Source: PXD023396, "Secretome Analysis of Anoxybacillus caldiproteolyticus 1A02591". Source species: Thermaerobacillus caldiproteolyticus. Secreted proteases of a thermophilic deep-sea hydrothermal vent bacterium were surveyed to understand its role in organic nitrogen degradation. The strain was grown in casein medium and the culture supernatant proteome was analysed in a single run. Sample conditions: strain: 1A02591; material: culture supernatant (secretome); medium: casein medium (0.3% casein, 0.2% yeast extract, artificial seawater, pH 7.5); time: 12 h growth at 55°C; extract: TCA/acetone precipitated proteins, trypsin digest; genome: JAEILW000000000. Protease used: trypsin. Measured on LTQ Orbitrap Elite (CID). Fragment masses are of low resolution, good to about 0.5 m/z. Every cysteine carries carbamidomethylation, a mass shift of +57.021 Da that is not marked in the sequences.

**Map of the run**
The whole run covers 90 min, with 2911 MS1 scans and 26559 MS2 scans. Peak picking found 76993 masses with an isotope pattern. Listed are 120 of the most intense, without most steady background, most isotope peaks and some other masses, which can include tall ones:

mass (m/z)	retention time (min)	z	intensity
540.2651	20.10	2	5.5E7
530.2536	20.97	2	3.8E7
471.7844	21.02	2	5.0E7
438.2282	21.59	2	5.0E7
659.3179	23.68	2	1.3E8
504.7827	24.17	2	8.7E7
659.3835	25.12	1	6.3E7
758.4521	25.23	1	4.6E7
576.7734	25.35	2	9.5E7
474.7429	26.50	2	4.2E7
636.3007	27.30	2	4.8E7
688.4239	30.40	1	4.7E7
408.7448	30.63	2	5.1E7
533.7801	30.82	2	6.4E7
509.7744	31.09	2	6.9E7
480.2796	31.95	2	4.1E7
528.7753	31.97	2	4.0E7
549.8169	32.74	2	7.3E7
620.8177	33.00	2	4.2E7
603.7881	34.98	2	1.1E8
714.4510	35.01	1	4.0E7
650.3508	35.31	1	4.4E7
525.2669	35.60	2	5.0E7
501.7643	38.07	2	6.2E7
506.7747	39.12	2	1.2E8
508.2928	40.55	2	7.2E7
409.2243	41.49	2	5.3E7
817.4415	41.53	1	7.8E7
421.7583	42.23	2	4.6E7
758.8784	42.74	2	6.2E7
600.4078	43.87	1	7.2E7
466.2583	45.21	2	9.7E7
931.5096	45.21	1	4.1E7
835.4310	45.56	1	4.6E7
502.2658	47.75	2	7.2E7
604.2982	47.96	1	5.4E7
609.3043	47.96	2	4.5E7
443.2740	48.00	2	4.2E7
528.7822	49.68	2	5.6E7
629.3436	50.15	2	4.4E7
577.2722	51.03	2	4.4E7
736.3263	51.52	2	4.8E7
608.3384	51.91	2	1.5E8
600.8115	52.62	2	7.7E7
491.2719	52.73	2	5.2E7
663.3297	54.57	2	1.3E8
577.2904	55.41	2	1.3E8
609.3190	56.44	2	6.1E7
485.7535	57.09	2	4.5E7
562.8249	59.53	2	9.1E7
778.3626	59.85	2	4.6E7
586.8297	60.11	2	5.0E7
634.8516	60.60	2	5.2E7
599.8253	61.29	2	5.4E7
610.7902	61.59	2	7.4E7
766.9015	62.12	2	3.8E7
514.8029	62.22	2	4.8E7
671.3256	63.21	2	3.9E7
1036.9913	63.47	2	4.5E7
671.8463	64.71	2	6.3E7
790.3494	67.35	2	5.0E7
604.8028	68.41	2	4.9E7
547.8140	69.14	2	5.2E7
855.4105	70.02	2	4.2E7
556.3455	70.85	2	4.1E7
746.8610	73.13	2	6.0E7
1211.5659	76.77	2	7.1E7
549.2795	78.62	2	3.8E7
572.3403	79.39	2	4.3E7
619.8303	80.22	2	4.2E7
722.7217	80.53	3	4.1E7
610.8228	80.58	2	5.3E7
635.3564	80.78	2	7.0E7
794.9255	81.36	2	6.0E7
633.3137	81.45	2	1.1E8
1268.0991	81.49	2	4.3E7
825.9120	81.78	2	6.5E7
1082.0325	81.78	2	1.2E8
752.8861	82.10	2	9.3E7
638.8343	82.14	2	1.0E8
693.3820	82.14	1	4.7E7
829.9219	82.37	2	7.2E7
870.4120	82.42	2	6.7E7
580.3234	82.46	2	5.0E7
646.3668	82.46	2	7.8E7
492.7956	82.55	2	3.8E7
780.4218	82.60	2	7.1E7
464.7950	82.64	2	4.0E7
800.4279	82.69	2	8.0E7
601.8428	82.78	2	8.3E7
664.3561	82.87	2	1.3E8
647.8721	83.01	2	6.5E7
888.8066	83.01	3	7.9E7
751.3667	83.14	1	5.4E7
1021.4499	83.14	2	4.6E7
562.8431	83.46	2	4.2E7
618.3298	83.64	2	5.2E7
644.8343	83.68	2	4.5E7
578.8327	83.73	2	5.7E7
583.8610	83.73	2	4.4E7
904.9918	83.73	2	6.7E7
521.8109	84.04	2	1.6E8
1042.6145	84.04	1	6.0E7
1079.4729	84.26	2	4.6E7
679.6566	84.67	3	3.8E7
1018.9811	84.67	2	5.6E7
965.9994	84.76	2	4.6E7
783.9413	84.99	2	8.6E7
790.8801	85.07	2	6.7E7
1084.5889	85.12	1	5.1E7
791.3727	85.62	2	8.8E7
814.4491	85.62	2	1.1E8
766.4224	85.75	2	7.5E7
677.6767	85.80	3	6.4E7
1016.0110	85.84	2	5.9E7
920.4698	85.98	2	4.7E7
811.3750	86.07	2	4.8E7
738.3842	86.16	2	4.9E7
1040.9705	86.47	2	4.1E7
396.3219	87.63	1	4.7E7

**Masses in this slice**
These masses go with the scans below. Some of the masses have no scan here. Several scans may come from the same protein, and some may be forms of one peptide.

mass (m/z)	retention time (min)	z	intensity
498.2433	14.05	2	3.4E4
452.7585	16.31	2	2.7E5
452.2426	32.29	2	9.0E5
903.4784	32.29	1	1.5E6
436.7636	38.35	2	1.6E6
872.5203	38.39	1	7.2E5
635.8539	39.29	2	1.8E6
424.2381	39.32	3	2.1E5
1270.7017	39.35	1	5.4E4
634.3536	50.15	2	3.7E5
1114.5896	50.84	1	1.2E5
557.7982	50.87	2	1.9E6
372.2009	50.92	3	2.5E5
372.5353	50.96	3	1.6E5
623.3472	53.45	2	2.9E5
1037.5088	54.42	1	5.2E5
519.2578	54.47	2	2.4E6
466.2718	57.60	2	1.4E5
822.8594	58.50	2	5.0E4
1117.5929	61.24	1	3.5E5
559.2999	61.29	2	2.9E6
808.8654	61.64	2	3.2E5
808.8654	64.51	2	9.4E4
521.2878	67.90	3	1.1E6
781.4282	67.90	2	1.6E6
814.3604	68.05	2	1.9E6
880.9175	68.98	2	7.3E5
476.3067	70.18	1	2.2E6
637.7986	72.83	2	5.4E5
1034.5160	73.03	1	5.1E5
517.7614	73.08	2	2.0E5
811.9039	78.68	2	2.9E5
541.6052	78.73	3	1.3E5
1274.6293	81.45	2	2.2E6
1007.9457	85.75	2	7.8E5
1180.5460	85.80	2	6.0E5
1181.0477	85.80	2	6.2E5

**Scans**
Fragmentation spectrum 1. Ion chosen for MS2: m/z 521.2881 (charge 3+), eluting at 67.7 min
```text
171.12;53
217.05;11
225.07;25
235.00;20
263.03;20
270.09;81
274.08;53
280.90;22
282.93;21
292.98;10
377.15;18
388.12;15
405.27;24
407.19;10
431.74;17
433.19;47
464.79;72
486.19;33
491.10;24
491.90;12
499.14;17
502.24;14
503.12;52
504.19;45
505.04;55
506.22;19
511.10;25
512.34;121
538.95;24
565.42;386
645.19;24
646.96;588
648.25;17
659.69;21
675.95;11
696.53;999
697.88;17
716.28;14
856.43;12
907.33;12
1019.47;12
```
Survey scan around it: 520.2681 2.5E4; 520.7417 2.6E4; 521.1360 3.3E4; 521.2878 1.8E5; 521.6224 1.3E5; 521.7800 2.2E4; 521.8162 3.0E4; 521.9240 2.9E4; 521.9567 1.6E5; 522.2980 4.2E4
Fragment annotation:
  171.12 b(2)
  270.09 b(3)
  274.08 y(2)
  405.27 a(4)
  433.19 b(4)
  486.19 y(4)
  512.34 b(5)-H2O
  538.95 b(9)^2
  565.42 y(9)^2
  646.96 y(10)^2
  696.53 y(11)^2
Leading candidate: GIVYPINRYPDVR
Estimated confidence: strong, 90%
Alternative assignments: none in contention
Source protein: Oligopeptide transport system substrate-binding protein (HNR31_002944, A0A7V9Z8X6, Thermaerobacillus caldiproteolyticus)

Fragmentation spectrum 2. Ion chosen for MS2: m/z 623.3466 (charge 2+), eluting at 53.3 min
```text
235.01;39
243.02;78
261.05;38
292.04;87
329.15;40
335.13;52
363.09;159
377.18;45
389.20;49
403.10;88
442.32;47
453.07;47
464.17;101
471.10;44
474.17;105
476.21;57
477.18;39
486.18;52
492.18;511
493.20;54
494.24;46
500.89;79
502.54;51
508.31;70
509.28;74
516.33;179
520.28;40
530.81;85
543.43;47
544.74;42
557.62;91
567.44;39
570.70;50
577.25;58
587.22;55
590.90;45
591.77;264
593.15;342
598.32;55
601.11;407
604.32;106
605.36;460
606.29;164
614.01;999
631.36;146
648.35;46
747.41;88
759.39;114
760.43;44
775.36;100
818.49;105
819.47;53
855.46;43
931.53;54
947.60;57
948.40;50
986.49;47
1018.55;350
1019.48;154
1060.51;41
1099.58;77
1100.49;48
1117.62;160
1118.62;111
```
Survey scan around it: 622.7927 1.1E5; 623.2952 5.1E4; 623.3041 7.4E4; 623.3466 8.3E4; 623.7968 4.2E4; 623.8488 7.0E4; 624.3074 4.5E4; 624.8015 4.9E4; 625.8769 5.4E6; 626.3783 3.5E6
Fragment annotation:
  474.17 y(8)^2
  520.28 y(4)
  598.32 b(6)
  614.01 prec-H2O^2
  631.36 y(5)-NH3
  648.35 y(5)
  747.41 y(6)
  818.49 y(7)
  819.47 y(7) iso1
  855.46 b(8)
  947.60 y(8)
  986.49 b(9)
  1018.55 y(9)
  1019.48 y(9) iso1
  1117.62 y(10)
  1118.62 y(10) iso1
Leading candidate: KVAEAVQEMIK
Estimated confidence: very strong, 99%
Alternative assignments: none in contention
Source protein: Oligopeptide transport system substrate-binding protein (HNR31_002944, A0A7V9Z8X6, Thermaerobacillus caldiproteolyticus)

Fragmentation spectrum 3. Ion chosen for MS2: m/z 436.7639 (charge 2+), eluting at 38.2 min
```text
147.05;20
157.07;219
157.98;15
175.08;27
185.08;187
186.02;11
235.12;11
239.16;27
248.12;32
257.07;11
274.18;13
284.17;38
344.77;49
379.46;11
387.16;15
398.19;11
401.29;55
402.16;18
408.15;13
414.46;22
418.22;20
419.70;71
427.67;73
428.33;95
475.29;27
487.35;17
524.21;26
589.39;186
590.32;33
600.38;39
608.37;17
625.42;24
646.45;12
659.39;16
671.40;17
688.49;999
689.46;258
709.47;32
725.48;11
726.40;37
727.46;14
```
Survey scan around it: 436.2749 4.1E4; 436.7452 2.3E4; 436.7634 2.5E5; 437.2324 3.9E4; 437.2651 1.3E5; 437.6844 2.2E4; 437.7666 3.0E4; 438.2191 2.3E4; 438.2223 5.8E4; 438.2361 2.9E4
Fragment annotation:
  157.07 a(2)
  185.08 b(2)
  248.12 y(2)
  284.17 b(3)
  344.77 y(6)^2
  401.29 y(7)^2
  427.67 prec-H2O^2
  475.29 y(4)
  589.39 y(5)
  590.32 y(5) iso1
  625.42 b(6)
  688.49 y(6)
  689.46 y(6) iso1
  709.47 b(7)-NH3
  726.40 b(7)
  727.46 b(7) iso1
Leading candidate: AIVNNITK
Estimated confidence: very strong, 99%
Alternative assignments: none in contention
Source protein: Oligopeptide transport system substrate-binding protein (HNR31_002944, A0A7V9Z8X6, Thermaerobacillus caldiproteolyticus)

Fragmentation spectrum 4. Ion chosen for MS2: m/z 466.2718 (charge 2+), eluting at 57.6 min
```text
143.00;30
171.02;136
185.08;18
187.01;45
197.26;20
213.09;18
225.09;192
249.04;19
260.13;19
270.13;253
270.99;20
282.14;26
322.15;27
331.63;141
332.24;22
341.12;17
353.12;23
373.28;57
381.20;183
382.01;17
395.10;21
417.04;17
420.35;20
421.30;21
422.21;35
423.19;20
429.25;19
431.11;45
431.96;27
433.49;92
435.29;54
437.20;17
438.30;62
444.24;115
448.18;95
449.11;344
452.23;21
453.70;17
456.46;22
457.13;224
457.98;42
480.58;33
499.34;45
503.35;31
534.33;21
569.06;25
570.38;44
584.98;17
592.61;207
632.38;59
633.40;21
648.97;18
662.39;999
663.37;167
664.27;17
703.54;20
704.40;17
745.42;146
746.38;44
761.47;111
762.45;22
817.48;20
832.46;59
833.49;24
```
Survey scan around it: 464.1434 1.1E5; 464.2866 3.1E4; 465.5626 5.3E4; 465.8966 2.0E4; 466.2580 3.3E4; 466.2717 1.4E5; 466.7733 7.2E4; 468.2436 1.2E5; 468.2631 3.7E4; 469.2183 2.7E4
Fragment annotation:
  171.02 b(2)
  270.13 b(3)
  331.63 y(5)^2
  381.20 y(6)^2
  457.13 prec-H2O^2
  499.34 y(4)
  662.39 y(5)
  663.37 y(5) iso1
  761.47 y(6)
  762.45 y(6) iso1
Leading candidate: GIVYPINR
Estimated confidence: very weak, 30%
Alternative assignments: none in contention
Source protein: Oligopeptide transport system substrate-binding protein (HNR31_002944, A0A7V9Z8X6, Thermaerobacillus caldiproteolyticus), if the peptide is right

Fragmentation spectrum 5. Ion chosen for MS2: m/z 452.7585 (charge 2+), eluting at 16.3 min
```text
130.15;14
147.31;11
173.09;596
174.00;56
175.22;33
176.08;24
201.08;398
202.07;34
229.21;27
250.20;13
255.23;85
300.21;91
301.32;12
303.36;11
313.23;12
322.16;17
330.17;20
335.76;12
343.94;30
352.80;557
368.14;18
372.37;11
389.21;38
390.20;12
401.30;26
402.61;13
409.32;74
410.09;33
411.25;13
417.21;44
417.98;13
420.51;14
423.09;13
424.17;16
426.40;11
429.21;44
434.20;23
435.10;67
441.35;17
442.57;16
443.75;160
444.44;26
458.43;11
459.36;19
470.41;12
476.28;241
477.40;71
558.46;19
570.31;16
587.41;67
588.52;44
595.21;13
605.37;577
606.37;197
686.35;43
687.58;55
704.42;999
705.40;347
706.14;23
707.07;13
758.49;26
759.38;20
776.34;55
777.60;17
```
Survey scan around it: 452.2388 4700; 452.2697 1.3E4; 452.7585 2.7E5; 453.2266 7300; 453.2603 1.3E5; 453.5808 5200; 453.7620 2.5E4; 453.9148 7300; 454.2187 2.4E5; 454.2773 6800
Fragment annotation:
  173.09 a(2)
  201.08 b(2)
  300.21 b(3)
  352.80 y(6)^2
  389.21 y(3)
  390.20 y(3) iso1
  409.32 y(7)^2
  429.21 b(4)
  443.75 prec-H2O^2
  476.28 y(4)
  477.40 y(4) iso1
  587.41 y(5)-H2O
  605.37 y(5)
  606.37 y(5) iso1
  686.35 y(6)-H2O
  704.42 y(6)
  705.40 y(6) iso1
  758.49 b(7)
Leading candidate: SLVESNKK
Estimated confidence: very strong, 99%
Alternative assignments: none in contention
Source protein: Oligopeptide transport system substrate-binding protein (HNR31_002944, A0A7V9Z8X6, Thermaerobacillus caldiproteolyticus)

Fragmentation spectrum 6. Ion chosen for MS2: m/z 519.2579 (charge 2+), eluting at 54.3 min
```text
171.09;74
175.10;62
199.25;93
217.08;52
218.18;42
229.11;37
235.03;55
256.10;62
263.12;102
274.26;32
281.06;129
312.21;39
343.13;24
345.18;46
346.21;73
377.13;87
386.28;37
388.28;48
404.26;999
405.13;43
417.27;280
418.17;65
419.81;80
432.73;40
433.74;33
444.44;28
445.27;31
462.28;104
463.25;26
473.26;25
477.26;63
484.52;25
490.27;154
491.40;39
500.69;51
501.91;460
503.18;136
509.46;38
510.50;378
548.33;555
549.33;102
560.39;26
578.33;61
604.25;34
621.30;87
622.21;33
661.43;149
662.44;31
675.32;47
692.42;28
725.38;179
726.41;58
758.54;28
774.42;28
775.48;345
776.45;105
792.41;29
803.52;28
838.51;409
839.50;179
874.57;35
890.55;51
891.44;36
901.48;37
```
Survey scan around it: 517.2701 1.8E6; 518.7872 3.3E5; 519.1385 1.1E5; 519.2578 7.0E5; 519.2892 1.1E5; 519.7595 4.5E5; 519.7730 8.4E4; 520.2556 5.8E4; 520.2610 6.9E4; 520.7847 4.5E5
Fragment annotation:
  218.18 y(2)
  263.12 b(2)
  346.21 y(3)
  377.13 b(3)
  388.28 y(7)^2
  417.27 y(4)
  418.17 y(4) iso1
  462.28 a(4)
  473.26 b(4)-NH3
  490.27 b(4)
  491.40 b(4) iso1
  510.50 prec-H2O^2
  548.33 y(5)
  549.33 y(5) iso1
  604.25 b(5)-NH3
  621.30 b(5)
  622.21 b(5) iso1
  661.43 y(6)
  662.44 y(6) iso1
  675.32 b(6)-NH3
  692.42 b(6)
  775.48 y(7)
  776.45 y(7) iso1
  792.41 a(7)
  890.55 y(8)
  891.44 b(8)
Leading candidate: FDNLMAQAK
Estimated confidence: very strong, 99%
Alternative assignments: none in contention
Source protein: Oligopeptide transport system substrate-binding protein (HNR31_002944, A0A7V9Z8X6, Thermaerobacillus caldiproteolyticus)

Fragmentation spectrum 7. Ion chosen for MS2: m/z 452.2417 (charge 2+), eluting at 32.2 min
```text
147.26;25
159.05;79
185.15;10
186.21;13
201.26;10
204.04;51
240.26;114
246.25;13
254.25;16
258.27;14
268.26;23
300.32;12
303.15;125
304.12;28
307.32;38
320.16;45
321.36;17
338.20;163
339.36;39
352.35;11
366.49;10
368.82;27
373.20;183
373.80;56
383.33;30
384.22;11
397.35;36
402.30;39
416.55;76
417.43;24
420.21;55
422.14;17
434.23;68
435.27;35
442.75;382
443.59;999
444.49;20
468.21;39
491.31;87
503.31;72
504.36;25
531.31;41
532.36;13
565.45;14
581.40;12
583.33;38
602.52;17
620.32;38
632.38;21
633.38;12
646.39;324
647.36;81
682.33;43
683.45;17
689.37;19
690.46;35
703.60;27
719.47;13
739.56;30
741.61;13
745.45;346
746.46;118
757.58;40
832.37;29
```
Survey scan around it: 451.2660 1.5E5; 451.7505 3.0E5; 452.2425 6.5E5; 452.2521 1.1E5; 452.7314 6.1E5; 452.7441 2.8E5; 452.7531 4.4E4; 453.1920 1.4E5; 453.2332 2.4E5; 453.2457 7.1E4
Fragment annotation:
  147.26 y(1)
  159.05 b(2)
  240.26 b(3)-H2O
  246.25 y(2)
  303.15 y(3)
  373.20 b(4)
  402.30 y(4)
  443.59 prec-H2O^2
  531.31 y(5)
  532.36 y(5) iso1
  583.33 b(6)-H2O
  646.39 y(6)
  647.36 y(6) iso1
  745.45 y(7)
  746.46 y(7) iso1
  832.37 y(8)
Leading candidate: ASVDEVGVK
Estimated confidence: very strong, 98%
Alternative assignments: none in contention
Source protein: Oligopeptide transport system substrate-binding protein (HNR31_002944, A0A7V9Z8X6, Thermaerobacillus caldiproteolyticus)

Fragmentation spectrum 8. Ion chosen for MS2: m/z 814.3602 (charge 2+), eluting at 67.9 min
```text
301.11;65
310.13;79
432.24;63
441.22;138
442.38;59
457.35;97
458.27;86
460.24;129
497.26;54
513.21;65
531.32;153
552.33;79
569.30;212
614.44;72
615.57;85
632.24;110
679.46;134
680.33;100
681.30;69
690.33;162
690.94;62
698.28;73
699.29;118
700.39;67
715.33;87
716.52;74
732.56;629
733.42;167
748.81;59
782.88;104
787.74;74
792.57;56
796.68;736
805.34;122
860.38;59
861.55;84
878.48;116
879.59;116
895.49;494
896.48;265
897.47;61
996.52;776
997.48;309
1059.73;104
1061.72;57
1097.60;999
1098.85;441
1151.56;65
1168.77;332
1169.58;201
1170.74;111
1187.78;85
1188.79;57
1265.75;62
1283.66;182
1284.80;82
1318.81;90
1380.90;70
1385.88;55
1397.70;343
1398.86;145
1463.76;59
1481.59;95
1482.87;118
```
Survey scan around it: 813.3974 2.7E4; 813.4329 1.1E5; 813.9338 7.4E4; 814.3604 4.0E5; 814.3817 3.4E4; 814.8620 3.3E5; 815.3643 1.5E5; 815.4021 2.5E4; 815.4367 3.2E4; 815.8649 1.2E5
Fragment annotation:
  310.13 y(2)
  432.24 a(4)
  441.22 y(3)
  460.24 b(4)
  513.21 b(5)-H2O
  531.32 b(5)
  552.33 y(4)-NH3
  569.30 y(4)
  614.44 b(6)-H2O
  632.24 b(6)
  715.33 b(7)-H2O or y(5)-NH3
  732.56 y(5)
  733.42 b(7)
  805.34 prec-H2O^2
  878.48 b(8)-H2O or y(6)-NH3
  895.49 y(6)
  896.48 b(8)
  897.47 b(8) iso1
  996.52 y(7)
  997.48 y(7) iso1
  1097.60 y(8)
  1151.56 y(9)-NH3
  1168.77 y(9)
  1265.75 y(10)-H2O
  1283.66 y(10)
  1284.80 y(10) iso1
  1397.70 y(11)
  1398.86 y(11) iso1
  1463.76 b(12)-H2O
  1481.59 b(12)
Leading candidate: MVNDATTYYQMYK
Estimated confidence: very strong, 99%
Alternative assignments: none in contention
Source protein: Oligopeptide transport system substrate-binding protein (HNR31_002944, A0A7V9Z8X6, Thermaerobacillus caldiproteolyticus)

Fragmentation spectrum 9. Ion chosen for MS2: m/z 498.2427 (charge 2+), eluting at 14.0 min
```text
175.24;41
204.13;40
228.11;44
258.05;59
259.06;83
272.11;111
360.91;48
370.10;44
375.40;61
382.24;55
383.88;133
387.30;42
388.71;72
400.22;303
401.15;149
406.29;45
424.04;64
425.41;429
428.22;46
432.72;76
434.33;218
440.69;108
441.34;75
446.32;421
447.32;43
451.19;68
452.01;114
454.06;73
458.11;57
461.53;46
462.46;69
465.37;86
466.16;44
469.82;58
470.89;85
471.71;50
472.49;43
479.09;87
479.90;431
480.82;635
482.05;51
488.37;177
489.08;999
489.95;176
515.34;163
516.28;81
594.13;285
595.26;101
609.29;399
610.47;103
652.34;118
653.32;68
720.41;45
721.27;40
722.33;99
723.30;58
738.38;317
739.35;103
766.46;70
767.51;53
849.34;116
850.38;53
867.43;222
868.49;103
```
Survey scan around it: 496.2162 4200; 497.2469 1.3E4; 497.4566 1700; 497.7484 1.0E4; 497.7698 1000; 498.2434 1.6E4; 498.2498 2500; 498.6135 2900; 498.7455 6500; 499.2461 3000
Fragment annotation:
  204.13 y(2)
  258.05 b(3)
  387.30 b(4)
  425.41 b(8)^2 or y(7)-H2O^2
  428.22 y(4)-H2O
  434.33 y(7)^2
  446.32 y(4)
  447.32 y(4) iso1
  469.82 y(8)^2
  489.08 prec-H2O^2
  609.29 y(5)
  610.47 y(5) iso1
  720.41 y(6)-H2O
  738.38 y(6)
  739.35 y(6) iso1
  849.34 b(8)
  867.43 y(7)
  868.49 y(7) iso1
Leading candidate: GAEEYNKGK
Estimated confidence: strong, 95%
Alternative assignments: none in contention
Source protein: Oligopeptide transport system substrate-binding protein (HNR31_002944, A0A7V9Z8X6, Thermaerobacillus caldiproteolyticus)

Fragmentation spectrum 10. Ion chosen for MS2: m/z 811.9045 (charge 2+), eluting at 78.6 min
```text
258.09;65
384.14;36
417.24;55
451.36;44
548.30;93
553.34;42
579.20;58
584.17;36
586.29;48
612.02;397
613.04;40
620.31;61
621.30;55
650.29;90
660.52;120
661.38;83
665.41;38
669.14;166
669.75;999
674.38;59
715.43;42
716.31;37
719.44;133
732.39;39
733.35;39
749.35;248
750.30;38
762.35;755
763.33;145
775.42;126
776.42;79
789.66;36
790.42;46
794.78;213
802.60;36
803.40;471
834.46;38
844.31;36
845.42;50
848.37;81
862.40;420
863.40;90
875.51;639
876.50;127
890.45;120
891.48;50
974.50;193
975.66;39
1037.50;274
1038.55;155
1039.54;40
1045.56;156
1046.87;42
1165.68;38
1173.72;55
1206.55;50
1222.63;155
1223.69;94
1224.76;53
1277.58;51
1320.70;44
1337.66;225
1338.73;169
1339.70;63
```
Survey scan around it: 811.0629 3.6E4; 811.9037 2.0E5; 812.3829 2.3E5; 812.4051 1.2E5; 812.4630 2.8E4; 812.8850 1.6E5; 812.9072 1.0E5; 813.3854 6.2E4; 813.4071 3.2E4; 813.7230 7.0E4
Relative to scan 6, the neutral mass is about 585.29 Da heavier. Recurring here: scan 6's y(4), y(5), y(6), y(7) and y(8). Shifted by that mass: that scan's b(2) to 848.37 (b(7) here), b(5) to 1206.55 (b(10) here), b(6) to 1277.58 (b(11) here).
Fragment annotation:
  258.09 a(2)
  384.14 b(3)-NH3
  417.24 y(4)
  548.30 y(5)
  586.29 b(5)
  612.02 y(11)^2
  660.52 y(12)-H2O^2
  661.38 y(6)
  669.75 y(12)^2
  715.43 b(6)-H2O
  733.35 b(6)
  775.42 y(7)
  776.42 y(7) iso1
  848.37 b(7)
  890.45 y(8)
  891.48 y(8) iso1
  1037.50 y(9)
  1038.55 y(9) iso1
  1165.68 y(10)
  1206.55 b(10)
  1222.63 y(11)
  1223.69 y(11) iso1
  1277.58 b(11)
  1320.70 y(12)-NH3
  1337.66 y(12)
  1338.73 y(12) iso1
Leading candidate: WVN(+0.98)GKFDNLMAQAK
Estimated confidence: very strong, 99%
Alternative assignments: none in contention
Source protein: Oligopeptide transport system substrate-binding protein (HNR31_002944, A0A7V9Z8X6, Thermaerobacillus caldiproteolyticus)

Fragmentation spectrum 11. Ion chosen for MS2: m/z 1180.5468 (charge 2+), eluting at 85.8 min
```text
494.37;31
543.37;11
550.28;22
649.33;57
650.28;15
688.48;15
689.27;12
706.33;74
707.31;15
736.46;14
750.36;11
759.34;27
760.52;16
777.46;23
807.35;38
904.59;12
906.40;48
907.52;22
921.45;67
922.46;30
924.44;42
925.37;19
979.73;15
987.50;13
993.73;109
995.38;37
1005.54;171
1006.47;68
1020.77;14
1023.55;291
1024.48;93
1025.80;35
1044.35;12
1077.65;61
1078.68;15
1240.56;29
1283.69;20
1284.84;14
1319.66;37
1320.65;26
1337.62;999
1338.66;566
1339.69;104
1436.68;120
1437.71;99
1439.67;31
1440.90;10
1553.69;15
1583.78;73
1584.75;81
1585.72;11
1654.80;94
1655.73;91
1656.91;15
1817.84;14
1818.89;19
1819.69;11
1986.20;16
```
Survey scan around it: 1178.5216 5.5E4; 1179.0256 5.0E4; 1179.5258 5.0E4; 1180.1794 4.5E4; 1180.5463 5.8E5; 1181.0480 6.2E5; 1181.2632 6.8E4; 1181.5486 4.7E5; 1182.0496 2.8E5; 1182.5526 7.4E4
Fragment annotation:
  494.37 y(4)
  759.34 b(8)-H2O
  760.52 b(8)-H2O iso1
  777.46 b(8)
  807.35 y(7)
  906.40 b(9)-H2O
  907.52 b(9)-H2O iso1
  921.45 y(8)
  922.46 y(8) iso1
  924.44 b(9)
  925.37 b(9) iso1
  993.73 y(18)^2
  995.38 a(10)
  1005.54 b(10)-H2O
  1023.55 b(10)
  1024.48 b(10) iso1
  1077.65 y(10)
  1078.68 y(10) iso1
  1240.56 y(11)
  1319.66 y(12)-H2O
  1337.62 y(12)
  1338.66 y(12) iso1
  1436.68 y(13)
  1437.71 y(13) iso1
  1439.67 b(14)
  1583.78 y(14)
  1584.75 y(14) iso1
  1654.80 y(15) or b(16)
Leading candidate: SGETPAYAFVPYGVNTPDGDFR
Estimated confidence: very strong, 99%
Alternative assignments: none in contention
Source protein: Oligopeptide transport system substrate-binding protein (HNR31_002944, A0A7V9Z8X6, Thermaerobacillus caldiproteolyticus)

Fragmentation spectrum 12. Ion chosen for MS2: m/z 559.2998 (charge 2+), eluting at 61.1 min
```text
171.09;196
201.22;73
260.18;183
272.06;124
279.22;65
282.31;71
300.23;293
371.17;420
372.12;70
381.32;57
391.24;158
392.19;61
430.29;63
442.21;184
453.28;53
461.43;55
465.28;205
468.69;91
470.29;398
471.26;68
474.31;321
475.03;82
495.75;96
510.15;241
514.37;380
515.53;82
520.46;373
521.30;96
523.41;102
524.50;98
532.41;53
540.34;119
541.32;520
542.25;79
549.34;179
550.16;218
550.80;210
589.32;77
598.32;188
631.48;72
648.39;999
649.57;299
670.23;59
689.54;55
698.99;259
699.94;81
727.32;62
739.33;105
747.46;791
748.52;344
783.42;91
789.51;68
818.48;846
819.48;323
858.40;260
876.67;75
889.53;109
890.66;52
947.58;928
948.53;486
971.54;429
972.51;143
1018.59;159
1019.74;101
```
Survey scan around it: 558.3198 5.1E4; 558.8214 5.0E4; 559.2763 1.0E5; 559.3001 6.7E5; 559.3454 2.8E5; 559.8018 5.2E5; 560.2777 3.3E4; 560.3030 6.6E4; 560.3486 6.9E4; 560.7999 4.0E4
Compared with scan 2, this peptide measures about 128.09 Da lighter. The peaks in common include that scan's y(4), y(5), y(6), y(7), y(8), y(8)^2 and y(9). Shifted by that mass: scan 2's b(6) to 470.29 (b(5) here), b(8) to 727.32 (b(7) here), b(9) to 858.40 (b(8) here).
Fragment annotation:
  171.09 b(2)
  260.18 y(2)
  272.06 a(3)
  282.31 b(3)-H2O
  300.23 b(3)
  371.17 b(4)
  372.12 b(4) iso1
  391.24 y(3)
  453.28 b(5)-NH3
  465.28 y(8)-H2O^2
  470.29 b(5)
  471.26 b(5) iso1
  474.31 y(8)^2
  520.46 y(4)
  521.30 y(4) iso1
  550.16 prec-H2O^2
  598.32 b(6)
  631.48 y(5)-NH3
  648.39 y(5)
  649.57 y(5) iso1
  727.32 b(7)
  747.46 y(6)
  748.52 y(6) iso1
  818.48 y(7)
  819.48 y(7) iso1
  858.40 b(8)
  947.58 y(8)
  948.53 y(8) iso1
  971.54 b(9)
  972.51 b(9) iso1
  1018.59 y(9)
  1019.74 y(9) iso1
Leading candidate: VAEAVQEMIK
Estimated confidence: very strong, 99%
Alternative assignments: none in contention
Source protein: Oligopeptide transport system substrate-binding protein (HNR31_002944, A0A7V9Z8X6, Thermaerobacillus caldiproteolyticus)

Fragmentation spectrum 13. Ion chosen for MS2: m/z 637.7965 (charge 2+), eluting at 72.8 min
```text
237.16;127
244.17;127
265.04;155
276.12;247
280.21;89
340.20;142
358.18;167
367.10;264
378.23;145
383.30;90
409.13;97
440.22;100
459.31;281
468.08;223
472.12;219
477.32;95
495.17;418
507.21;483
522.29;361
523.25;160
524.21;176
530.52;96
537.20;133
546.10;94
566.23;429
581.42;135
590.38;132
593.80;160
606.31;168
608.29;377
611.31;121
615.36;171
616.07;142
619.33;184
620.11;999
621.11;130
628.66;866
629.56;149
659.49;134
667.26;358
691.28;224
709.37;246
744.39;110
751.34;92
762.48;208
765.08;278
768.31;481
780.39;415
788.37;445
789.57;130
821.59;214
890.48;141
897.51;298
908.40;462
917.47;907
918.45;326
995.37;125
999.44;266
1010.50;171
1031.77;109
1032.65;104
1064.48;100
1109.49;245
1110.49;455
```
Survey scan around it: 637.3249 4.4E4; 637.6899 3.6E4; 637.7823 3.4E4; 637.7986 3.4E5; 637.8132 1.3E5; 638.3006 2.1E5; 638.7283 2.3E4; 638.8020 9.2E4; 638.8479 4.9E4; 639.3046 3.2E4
Fragment annotation:
  237.16 a(2)
  265.04 b(2)
  280.21 y(2)
  367.10 y(3)
  378.23 b(3)
  495.17 y(4)
  507.21 b(4)
  566.23 y(5)
  608.29 b(5)
  628.66 prec-H2O^2
  667.26 y(6)
  691.28 b(6)-H2O
  709.37 b(6)
  751.34 y(7)-NH3
  768.31 y(7)
  780.39 b(7)
  890.48 b(8)-H2O
  897.51 y(8)
  908.40 b(8)
  995.37 b(9)
  1010.50 y(9)
  1109.49 b(10)
Leading candidate: TYLETTAQSNF
Estimated confidence: very strong, 99%
Alternative assignments: none in contention
Source protein: Oligopeptide transport system substrate-binding protein (HNR31_002944, A0A7V9Z8X6, Thermaerobacillus caldiproteolyticus)

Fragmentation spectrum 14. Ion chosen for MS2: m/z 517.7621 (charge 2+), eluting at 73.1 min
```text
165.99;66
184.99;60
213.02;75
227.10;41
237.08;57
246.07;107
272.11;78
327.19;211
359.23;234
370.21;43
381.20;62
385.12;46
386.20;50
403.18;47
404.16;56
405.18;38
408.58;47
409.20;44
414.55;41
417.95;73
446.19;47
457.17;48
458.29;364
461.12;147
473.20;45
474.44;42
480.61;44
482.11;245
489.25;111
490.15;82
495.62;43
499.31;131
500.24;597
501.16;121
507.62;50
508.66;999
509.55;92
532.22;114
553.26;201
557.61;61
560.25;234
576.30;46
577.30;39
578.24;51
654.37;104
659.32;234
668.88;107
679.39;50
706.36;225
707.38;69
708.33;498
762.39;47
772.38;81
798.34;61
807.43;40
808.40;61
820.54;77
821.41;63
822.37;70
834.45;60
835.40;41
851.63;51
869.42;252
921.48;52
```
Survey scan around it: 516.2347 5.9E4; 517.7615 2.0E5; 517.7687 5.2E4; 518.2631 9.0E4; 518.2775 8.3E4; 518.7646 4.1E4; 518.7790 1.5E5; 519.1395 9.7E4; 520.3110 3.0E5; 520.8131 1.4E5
Fragment annotation:
  165.99 y(1)
  237.08 y(2)
  327.19 b(3)
  381.20 y(4)
  482.11 y(5)
  508.66 prec-H2O^2
  553.26 b(5)
  654.37 b(6)
  708.33 y(7)
  798.34 b(8)
  822.37 y(8)
  869.42 b(9)
Leading candidate: VLNPETGSAF
Estimated confidence: very strong, 98%
Alternative assignments: none in contention
Source protein: Oligopeptide transport system substrate-binding protein (HNR31_002944, A0A7V9Z8X6, Thermaerobacillus caldiproteolyticus)

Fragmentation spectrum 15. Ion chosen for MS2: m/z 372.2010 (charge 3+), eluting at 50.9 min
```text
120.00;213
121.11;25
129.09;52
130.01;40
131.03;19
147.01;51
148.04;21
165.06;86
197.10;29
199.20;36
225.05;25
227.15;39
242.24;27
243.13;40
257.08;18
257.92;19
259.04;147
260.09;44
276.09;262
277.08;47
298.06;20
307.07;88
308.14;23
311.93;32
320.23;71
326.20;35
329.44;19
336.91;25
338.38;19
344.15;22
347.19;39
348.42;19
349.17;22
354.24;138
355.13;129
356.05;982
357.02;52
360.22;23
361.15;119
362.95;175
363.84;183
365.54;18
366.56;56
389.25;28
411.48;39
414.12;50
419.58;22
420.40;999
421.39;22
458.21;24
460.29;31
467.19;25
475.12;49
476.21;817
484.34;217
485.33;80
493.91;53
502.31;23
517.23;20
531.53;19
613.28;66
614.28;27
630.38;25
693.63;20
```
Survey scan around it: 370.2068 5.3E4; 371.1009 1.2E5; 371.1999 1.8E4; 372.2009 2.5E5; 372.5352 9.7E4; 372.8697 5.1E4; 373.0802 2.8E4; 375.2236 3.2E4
Fragment annotation:
  120.00 immonium F
  129.09 y(1)-H2O
  147.01 y(1)
  259.04 b(2)-NH3 or y(2)-NH3
  276.09 y(2) or b(2)
  307.07 y(5)^2
  320.23 b(5)^2
  347.19 y(3)
  361.15 a(3)
  363.84 y(6)^2
  389.25 b(3)
  420.40 y(7)^2 or b(7)^2
  476.21 y(4)
  484.34 y(8)^2
  502.31 b(4)
  613.28 y(5)
  614.28 y(5) iso1
Leading candidate: FQLLHEAEK
Estimated confidence: very strong, 99%
Alternative assignments: none in contention
Source protein: Oligopeptide transport system substrate-binding protein (HNR31_002944, A0A7V9Z8X6, Thermaerobacillus caldiproteolyticus)

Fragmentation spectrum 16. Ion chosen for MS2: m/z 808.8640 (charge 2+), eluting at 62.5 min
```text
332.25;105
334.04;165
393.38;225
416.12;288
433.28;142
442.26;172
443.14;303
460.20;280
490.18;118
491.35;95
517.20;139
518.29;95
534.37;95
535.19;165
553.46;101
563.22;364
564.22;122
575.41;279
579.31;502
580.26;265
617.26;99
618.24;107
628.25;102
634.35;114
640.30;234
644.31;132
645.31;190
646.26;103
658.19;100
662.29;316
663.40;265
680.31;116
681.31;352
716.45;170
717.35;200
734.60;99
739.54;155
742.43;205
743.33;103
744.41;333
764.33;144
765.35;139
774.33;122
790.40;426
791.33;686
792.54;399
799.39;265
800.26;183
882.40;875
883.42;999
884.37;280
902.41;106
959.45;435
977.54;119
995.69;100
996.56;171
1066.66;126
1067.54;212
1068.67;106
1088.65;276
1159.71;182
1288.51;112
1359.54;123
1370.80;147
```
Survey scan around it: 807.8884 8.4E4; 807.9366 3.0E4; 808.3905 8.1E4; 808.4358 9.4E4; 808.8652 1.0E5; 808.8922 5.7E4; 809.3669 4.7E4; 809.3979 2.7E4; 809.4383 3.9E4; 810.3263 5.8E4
Fragment annotation:
  535.19 y(5)-H2O
  553.46 y(5)
  640.30 y(6) or b(6)-H2O
  658.19 b(6)
  680.31 y(13)^2
  739.54 y(7)
  902.41 y(8)
  959.45 y(9)
  977.54 b(9)
  1088.65 y(10)
  1159.71 y(11)
  1288.51 y(12)
  1359.54 y(13)
Leading candidate: WAAEAEGYVSN(+0.98)GAYK
Estimated confidence: moderate, 80%
Alternative assignments: none in contention
Source protein: Oligopeptide transport system substrate-binding protein (HNR31_002944, A0A7V9Z8X6, Thermaerobacillus caldiproteolyticus), if the peptide is right

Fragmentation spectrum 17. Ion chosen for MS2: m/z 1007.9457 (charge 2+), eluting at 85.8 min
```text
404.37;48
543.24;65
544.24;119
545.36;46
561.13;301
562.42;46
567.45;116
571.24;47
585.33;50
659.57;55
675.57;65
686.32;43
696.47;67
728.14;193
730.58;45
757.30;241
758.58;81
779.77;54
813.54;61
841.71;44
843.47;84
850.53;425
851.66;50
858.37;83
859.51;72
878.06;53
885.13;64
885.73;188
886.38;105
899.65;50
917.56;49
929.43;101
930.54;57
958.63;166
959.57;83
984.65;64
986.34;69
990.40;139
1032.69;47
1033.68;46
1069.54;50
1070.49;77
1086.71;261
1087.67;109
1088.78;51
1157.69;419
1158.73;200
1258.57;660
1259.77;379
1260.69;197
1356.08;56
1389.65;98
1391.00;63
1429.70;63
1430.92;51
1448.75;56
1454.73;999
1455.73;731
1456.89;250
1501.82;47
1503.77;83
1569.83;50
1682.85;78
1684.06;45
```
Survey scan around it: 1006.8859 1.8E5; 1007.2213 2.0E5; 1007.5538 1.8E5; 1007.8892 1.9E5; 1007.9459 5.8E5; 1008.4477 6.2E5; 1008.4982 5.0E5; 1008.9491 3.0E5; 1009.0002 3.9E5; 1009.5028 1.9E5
Fragment annotation:
  404.37 y(3)
  543.24 b(5)-H2O
  544.24 b(5)-NH3 or y(8)^2
  561.13 b(5)
  567.45 y(4)
  696.47 y(5)
  728.14 y(12)^2
  757.30 b(7)
  843.47 y(6)
  858.37 b(8)
  929.43 b(9)
  930.54 b(9) iso1
  958.63 y(7)
  959.57 y(7) iso1
  1069.54 y(8)-NH3
  1086.71 y(8)
  1087.67 y(8) iso1
  1157.69 y(9)
  1158.73 y(9) iso1
  1258.57 y(10)
  1448.75 b(13)
  1454.73 y(12)
  1455.73 y(12) iso1
  1569.83 y(13)
  1682.85 b(15)
Leading candidate: WSDGDPVTAQDFEYAWK
Estimated confidence: very strong, 99%
Alternative assignments: none in contention
Source protein: Oligopeptide transport system substrate-binding protein (HNR31_002944, A0A7V9Z8X6, Thermaerobacillus caldiproteolyticus)

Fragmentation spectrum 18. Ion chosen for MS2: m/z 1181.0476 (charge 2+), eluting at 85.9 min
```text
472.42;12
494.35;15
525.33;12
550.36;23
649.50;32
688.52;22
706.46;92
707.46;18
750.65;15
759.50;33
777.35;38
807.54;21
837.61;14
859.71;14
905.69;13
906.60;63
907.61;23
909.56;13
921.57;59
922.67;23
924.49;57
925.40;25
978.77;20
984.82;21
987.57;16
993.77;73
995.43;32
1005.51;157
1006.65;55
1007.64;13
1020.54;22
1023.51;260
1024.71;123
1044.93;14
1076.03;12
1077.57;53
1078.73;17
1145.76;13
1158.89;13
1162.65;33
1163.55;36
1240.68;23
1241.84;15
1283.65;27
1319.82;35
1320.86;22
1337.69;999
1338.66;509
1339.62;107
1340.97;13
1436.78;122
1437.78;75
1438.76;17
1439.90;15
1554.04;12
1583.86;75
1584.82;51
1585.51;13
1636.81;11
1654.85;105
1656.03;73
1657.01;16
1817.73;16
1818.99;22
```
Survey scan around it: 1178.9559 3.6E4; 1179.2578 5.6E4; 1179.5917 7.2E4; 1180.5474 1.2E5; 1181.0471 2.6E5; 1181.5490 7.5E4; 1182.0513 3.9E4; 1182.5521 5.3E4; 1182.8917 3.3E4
Fragment annotation:
  494.35 y(4)
  525.33 b(6)-H2O
  706.46 y(6) or b(7)
  759.50 b(8)-H2O
  777.35 b(8)
  807.54 y(7)
  906.60 b(9)-H2O
  907.61 b(9)-H2O iso1
  921.57 y(8)
  922.67 y(8) iso1
  924.49 b(9)
  925.40 b(9) iso1
  993.77 y(18)^2
  995.43 a(10)
  1005.51 b(10)-H2O
  1006.65 b(10)-H2O iso1
  1020.54 y(9)
  1023.51 b(10)
  1024.71 b(10) iso1
  1077.57 y(10)
  1078.73 y(10) iso1
  1240.68 y(11)
  1241.84 y(11) iso1
  1283.65 b(12)
  1319.82 y(12)-H2O
  1320.86 y(12)-H2O iso1
  1337.69 y(12)
  1338.66 y(12) iso1
  1436.78 y(13)
  1437.78 y(13) iso1
  1583.86 y(14)
  1584.82 y(14) iso1
  1654.85 y(15) or b(16)
Leading candidate: SGETPAYAFVPYGVNTPDGDFR as its M+1 isotope
Estimated confidence: very strong, 99%
Alternative assignments: none in contention
Source protein: Oligopeptide transport system substrate-binding protein (HNR31_002944, A0A7V9Z8X6, Thermaerobacillus caldiproteolyticus)

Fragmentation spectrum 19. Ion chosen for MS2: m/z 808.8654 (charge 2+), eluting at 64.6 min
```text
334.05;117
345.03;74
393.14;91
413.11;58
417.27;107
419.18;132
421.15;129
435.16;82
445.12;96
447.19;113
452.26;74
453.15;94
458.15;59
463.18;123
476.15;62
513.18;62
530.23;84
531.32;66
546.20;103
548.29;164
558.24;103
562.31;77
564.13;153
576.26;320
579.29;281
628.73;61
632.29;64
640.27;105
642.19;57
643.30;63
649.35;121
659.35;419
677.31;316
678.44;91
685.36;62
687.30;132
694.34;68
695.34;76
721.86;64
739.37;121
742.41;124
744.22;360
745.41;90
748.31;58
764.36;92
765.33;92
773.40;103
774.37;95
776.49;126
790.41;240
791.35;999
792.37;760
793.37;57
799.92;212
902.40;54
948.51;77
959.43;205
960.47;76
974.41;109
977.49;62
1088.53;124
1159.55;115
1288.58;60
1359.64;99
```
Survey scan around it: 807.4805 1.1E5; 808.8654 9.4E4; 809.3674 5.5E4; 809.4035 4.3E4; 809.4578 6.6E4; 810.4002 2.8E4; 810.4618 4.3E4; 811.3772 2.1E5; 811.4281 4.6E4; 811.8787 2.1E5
Fragment annotation:
  421.15 y(4)-NH3
  458.15 b(4)
  640.27 y(6) or b(6)-H2O
  687.30 a(7)
  739.37 y(7)
  799.92 prec-H2O^2
  902.40 y(8)
  959.43 y(9)
  960.47 y(9) iso1
  977.49 b(9)
  1088.53 y(10)
  1159.55 y(11)
  1288.58 y(12)
  1359.64 y(13)
Leading candidate: WAAEAEGYVSN(+0.98)GAYK
Estimated confidence: strong, 85%
Alternative assignments: none in contention
Source protein: Oligopeptide transport system substrate-binding protein (HNR31_002944, A0A7V9Z8X6, Thermaerobacillus caldiproteolyticus)

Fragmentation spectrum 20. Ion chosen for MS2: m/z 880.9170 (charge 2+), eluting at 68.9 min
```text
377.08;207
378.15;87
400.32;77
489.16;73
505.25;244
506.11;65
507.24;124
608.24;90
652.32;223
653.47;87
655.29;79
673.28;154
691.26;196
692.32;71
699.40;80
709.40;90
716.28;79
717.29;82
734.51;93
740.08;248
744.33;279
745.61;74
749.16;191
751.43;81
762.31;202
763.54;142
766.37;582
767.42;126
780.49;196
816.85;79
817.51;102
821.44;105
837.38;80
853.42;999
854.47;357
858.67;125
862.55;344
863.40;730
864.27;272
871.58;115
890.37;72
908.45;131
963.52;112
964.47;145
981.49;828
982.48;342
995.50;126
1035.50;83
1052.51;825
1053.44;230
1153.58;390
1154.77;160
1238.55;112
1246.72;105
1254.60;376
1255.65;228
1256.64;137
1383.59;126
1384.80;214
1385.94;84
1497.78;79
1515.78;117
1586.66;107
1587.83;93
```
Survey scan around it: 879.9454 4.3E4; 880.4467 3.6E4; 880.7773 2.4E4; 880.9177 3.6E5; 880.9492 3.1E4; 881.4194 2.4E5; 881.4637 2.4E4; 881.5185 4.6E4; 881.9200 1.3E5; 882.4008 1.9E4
Against scan 13, this peptide measures about 486.24 Da heavier. Shared peaks include scan 13's b(4), b(5), b(6), b(7), b(8) and b(9). Moved by the same mass: that scan's y(2) to 766.37 (y(6) here), y(3) to 853.42 (y(7) here), y(4) to 981.49 (y(8) here), y(5) to 1052.51 (y(9) here), y(6) to 1153.58 (y(10) here).
Fragment annotation:
  377.08 y(3)
  489.16 b(4)-H2O
  505.25 y(4)
  506.11 y(4) iso1
  507.24 b(4)
  608.24 b(5)
  652.32 y(5)
  653.47 y(5) iso1
  691.26 b(6)-H2O
  709.40 b(6)
  749.16 y(13)^2
  762.31 b(7)-H2O
  766.37 y(6)
  767.42 y(6) iso1
  780.49 b(7)
  821.44 y(14)-H2O^2
  853.42 y(7)
  854.47 y(7) iso1
  890.37 b(8)-H2O
  908.45 b(8)
  964.47 y(8)-NH3
  981.49 y(8)
  982.48 y(8) iso1
  995.50 b(9)
  1035.50 y(9)-NH3
  1052.51 y(9)
  1053.44 y(9) iso1
  1153.58 y(10)
  1154.77 y(10) iso1
  1238.55 b(11)-H2O
  1254.60 y(11)
  1255.65 y(11) iso1
  1256.64 b(11)
  1383.59 y(12)
  1384.80 b(12)
  1385.94 b(12) iso1
  1497.78 b(13)-H2O
  1515.78 b(13)
  1586.66 b(14)
  1587.83 b(14) iso1
Leading candidate: TYLETTAQSNFQMAR
Estimated confidence: very strong, 99%
Alternative assignments: none in contention
Source protein: Oligopeptide transport system substrate-binding protein (HNR31_002944, A0A7V9Z8X6, Thermaerobacillus caldiproteolyticus)

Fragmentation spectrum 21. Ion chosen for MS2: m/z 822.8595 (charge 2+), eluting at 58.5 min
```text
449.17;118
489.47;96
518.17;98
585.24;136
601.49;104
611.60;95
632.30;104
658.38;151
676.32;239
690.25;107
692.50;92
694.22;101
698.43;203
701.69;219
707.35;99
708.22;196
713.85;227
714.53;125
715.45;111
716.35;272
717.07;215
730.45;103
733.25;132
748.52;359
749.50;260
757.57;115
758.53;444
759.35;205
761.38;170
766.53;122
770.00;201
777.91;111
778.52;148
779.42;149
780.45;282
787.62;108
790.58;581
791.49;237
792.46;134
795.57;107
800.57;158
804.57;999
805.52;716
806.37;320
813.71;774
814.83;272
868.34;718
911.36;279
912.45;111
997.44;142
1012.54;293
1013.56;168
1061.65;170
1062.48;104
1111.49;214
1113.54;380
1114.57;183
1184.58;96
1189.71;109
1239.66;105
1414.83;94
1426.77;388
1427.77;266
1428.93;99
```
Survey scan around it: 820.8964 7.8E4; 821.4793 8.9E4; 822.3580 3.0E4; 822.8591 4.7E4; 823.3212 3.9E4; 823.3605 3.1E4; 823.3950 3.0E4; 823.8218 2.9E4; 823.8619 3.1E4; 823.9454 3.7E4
Fragment annotation:
  585.24 y(4)
  632.30 b(6)
  707.35 y(11)^2
  716.35 b(7)-NH3
  730.45 y(5)-H2O
  733.25 b(7)
  748.52 y(5)
  813.71 prec-H2O^2
  911.36 y(6)
  912.45 y(6) iso1
  1012.54 y(7)
  1013.56 y(7) iso1
  1113.54 y(8)
  1114.57 y(8) iso1
  1184.58 y(9)
Leading candidate: MVNDATTYYQM(+15.99)YK as its M+1 isotope
Estimated confidence: very strong, 99%
Alternative assignments: none in contention
Source protein: Oligopeptide transport system substrate-binding protein (HNR31_002944, A0A7V9Z8X6, Thermaerobacillus caldiproteolyticus)

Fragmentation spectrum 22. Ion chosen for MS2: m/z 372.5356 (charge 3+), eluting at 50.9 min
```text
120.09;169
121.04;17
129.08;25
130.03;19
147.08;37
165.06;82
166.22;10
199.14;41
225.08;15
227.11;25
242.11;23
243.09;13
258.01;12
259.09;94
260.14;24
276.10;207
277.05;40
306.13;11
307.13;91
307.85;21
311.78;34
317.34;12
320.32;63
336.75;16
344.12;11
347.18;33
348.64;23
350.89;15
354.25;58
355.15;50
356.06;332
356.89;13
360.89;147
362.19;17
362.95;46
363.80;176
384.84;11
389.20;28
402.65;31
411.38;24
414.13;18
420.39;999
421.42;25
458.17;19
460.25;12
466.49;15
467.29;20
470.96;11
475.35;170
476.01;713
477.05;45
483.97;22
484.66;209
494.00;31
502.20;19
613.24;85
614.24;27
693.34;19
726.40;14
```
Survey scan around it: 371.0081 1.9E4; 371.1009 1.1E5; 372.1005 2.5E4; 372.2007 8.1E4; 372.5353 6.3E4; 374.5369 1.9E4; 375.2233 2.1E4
Fragment annotation:
  120.09 immonium F
  129.08 y(1)-H2O
  147.08 y(1)
  259.09 b(2)-NH3 or y(2)-NH3
  276.10 y(2) or b(2)
  307.13 y(5)^2
  320.32 b(5)^2
  347.18 y(3)
  363.80 y(6)^2
  389.20 b(3)
  420.39 y(7)^2 or b(7)^2
  475.35 y(8)-H2O^2
  484.66 b(8)^2 or y(8)^2
  613.24 y(5)
  614.24 y(5) iso1
Leading candidate: FQLLHEAEK as its M+1 isotope
Estimated confidence: very strong, 99%
Alternative assignments: none in contention
Source protein: Oligopeptide transport system substrate-binding protein (HNR31_002944, A0A7V9Z8X6, Thermaerobacillus caldiproteolyticus)

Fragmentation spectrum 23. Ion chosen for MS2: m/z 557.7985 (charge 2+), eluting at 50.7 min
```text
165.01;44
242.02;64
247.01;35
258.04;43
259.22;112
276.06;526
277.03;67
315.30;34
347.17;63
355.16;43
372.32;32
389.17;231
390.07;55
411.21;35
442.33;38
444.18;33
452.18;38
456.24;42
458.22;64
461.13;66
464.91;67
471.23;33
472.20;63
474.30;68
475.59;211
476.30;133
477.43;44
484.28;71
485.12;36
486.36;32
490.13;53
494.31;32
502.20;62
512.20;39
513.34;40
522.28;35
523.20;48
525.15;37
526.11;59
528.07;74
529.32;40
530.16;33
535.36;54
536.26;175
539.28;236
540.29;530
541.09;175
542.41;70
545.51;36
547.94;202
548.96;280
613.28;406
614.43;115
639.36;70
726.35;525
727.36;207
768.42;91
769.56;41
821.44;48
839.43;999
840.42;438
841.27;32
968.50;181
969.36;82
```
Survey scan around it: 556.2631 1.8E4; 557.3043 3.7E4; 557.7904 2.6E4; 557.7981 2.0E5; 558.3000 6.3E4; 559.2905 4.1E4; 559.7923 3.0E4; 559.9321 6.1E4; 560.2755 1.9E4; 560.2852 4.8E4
Same neutral mass as scan 15, in a different charge state and at about the same time. Recurring here: scan 15's b(3), b(4), y(3), y(4) and y(5).
Fragment annotation:
  259.22 b(2)-NH3 or y(2)-NH3
  276.06 y(2) or b(2)
  347.17 y(3)
  372.32 b(3)-NH3
  389.17 b(3)
  390.07 b(3) iso1
  458.22 y(4)-H2O
  474.30 a(4)
  476.30 y(4)
  477.43 y(4) iso1
  502.20 b(4)
  548.96 prec-H2O^2
  613.28 y(5)
  614.43 y(5) iso1
  639.36 b(5)
  726.35 y(6)
  727.36 y(6) iso1
  768.42 b(6)
  769.56 b(6) iso1
  839.43 y(7)
  840.42 y(7) iso1
  968.50 b(8)
  969.36 b(8) iso1
Leading candidate: FQLLHEAEK
Estimated confidence: very strong, 99%
Alternative assignments: none in contention
Source protein: Oligopeptide transport system substrate-binding protein (HNR31_002944, A0A7V9Z8X6, Thermaerobacillus caldiproteolyticus)

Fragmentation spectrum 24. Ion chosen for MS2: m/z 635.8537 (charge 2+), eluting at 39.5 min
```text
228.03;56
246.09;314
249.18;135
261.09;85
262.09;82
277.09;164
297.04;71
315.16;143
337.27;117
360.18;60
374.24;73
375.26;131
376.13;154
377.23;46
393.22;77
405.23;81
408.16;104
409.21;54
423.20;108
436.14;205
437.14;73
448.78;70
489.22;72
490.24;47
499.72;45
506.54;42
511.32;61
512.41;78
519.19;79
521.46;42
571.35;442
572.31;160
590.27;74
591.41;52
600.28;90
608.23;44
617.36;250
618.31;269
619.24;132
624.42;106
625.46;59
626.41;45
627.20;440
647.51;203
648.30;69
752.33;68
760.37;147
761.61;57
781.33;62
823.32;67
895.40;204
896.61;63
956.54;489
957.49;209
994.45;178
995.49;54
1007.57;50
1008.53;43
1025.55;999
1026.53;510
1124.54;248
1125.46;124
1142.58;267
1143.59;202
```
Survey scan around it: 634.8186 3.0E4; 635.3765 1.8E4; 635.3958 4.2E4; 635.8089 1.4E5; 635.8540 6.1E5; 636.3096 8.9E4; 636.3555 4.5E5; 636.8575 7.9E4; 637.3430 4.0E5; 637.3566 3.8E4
Fragment annotation:
  246.09 y(2)
  297.04 b(3)-H2O
  315.16 b(3)
  511.32 b(5)
  519.19 y(5)
  590.27 y(6)
  624.42 b(6)
  627.20 prec-H2O^2
  752.33 b(8)
  760.37 y(8)
  823.32 b(9)
  956.54 y(10)
  957.49 y(10) iso1
  1007.57 b(11)-H2O
  1025.55 b(11)
  1026.53 b(11) iso1
  1124.54 b(12)
  1125.46 b(12) iso1
  1142.58 y(12)
  1143.59 y(12) iso1
Leading candidate: KGEPVLGAASDVK
Estimated confidence: very strong, 99%
Alternative assignments: none in contention
Source protein: Oligopeptide transport system substrate-binding protein (HNR31_002944, A0A7V9Z8X6, Thermaerobacillus caldiproteolyticus)

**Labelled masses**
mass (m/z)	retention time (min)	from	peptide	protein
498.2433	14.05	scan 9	GAEEYNKGK	Oligopeptide transport system substrate-binding protein (A0A7V9Z8X6)
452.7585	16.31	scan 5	SLVESNKK	Oligopeptide transport system substrate-binding protein (A0A7V9Z8X6)
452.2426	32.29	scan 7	ASVDEVGVK	Oligopeptide transport system substrate-binding protein (A0A7V9Z8X6)
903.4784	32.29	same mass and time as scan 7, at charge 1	ASVDEVGVK	Oligopeptide transport system substrate-binding protein (A0A7V9Z8X6)
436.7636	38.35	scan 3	AIVNNITK	Oligopeptide transport system substrate-binding protein (A0A7V9Z8X6)
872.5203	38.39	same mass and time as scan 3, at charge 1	AIVNNITK	Oligopeptide transport system substrate-binding protein (A0A7V9Z8X6)
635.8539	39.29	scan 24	KGEPVLGAASDVK	Oligopeptide transport system substrate-binding protein (A0A7V9Z8X6)
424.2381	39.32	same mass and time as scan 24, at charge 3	KGEPVLGAASDVK	Oligopeptide transport system substrate-binding protein (A0A7V9Z8X6)
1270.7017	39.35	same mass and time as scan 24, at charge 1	KGEPVLGAASDVK	Oligopeptide transport system substrate-binding protein (A0A7V9Z8X6)
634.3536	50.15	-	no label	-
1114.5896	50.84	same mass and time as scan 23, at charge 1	FQLLHEAEK	Oligopeptide transport system substrate-binding protein (A0A7V9Z8X6)
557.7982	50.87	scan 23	FQLLHEAEK	Oligopeptide transport system substrate-binding protein (A0A7V9Z8X6)
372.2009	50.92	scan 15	FQLLHEAEK	Oligopeptide transport system substrate-binding protein (A0A7V9Z8X6)
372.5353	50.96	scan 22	FQLLHEAEK as its M+1 isotope	Oligopeptide transport system substrate-binding protein (A0A7V9Z8X6)
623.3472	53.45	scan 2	KVAEAVQEMIK	Oligopeptide transport system substrate-binding protein (A0A7V9Z8X6)
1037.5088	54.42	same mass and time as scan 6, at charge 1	FDNLMAQAK	Oligopeptide transport system substrate-binding protein (A0A7V9Z8X6)
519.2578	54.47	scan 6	FDNLMAQAK	Oligopeptide transport system substrate-binding protein (A0A7V9Z8X6)
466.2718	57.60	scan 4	GIVYPINR (only a guess)	Oligopeptide transport system substrate-binding protein (A0A7V9Z8X6), if the peptide is right
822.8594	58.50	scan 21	MVNDATTYYQM(+15.99)YK as its M+1 isotope	Oligopeptide transport system substrate-binding protein (A0A7V9Z8X6)
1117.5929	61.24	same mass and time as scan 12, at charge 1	VAEAVQEMIK	Oligopeptide transport system substrate-binding protein (A0A7V9Z8X6)
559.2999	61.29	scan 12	VAEAVQEMIK	Oligopeptide transport system substrate-binding protein (A0A7V9Z8X6)
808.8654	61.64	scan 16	WAAEAEGYVSN(+0.98)GAYK (uncertain)	Oligopeptide transport system substrate-binding protein (A0A7V9Z8X6), if the peptide is right
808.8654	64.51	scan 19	WAAEAEGYVSN(+0.98)GAYK	Oligopeptide transport system substrate-binding protein (A0A7V9Z8X6)
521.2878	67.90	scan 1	GIVYPINRYPDVR	Oligopeptide transport system substrate-binding protein (A0A7V9Z8X6)
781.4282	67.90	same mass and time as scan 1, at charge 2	GIVYPINRYPDVR	Oligopeptide transport system substrate-binding protein (A0A7V9Z8X6)
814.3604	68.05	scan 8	MVNDATTYYQMYK	Oligopeptide transport system substrate-binding protein (A0A7V9Z8X6)
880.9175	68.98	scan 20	TYLETTAQSNFQMAR	Oligopeptide transport system substrate-binding protein (A0A7V9Z8X6)
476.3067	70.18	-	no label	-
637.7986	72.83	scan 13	TYLETTAQSNF	Oligopeptide transport system substrate-binding protein (A0A7V9Z8X6)
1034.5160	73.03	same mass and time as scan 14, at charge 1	VLNPETGSAF	Oligopeptide transport system substrate-binding protein (A0A7V9Z8X6)
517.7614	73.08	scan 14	VLNPETGSAF	Oligopeptide transport system substrate-binding protein (A0A7V9Z8X6)
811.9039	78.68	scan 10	WVN(+0.98)GKFDNLMAQAK	Oligopeptide transport system substrate-binding protein (A0A7V9Z8X6)
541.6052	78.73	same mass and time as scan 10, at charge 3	WVN(+0.98)GKFDNLMAQAK	Oligopeptide transport system substrate-binding protein (A0A7V9Z8X6)
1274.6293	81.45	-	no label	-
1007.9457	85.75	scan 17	WSDGDPVTAQDFEYAWK	Oligopeptide transport system substrate-binding protein (A0A7V9Z8X6)
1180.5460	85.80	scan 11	SGETPAYAFVPYGVNTPDGDFR	Oligopeptide transport system substrate-binding protein (A0A7V9Z8X6)
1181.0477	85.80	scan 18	SGETPAYAFVPYGVNTPDGDFR as its M+1 isotope	Oligopeptide transport system substrate-binding protein (A0A7V9Z8X6)

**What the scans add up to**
- Scans 1, 2, 3, 5, 6, 7, 8, 9, 10, 11, 12, 13, 14, 15, 17, 18, 19, 20, 21, 22, 23 and 24: 18 peptides of Oligopeptide transport system substrate-binding protein (HNR31_002944, A0A7V9Z8X6, Thermaerobacillus caldiproteolyticus). These scans cover residues 83-95, 113-129, 131-140, 149-166, 199-221, 254-266, 327-356, 401-411, 427-441, 469-482, 491-499 and 525-537 of its 544 residues. Scans 4 and 16 may belong here too.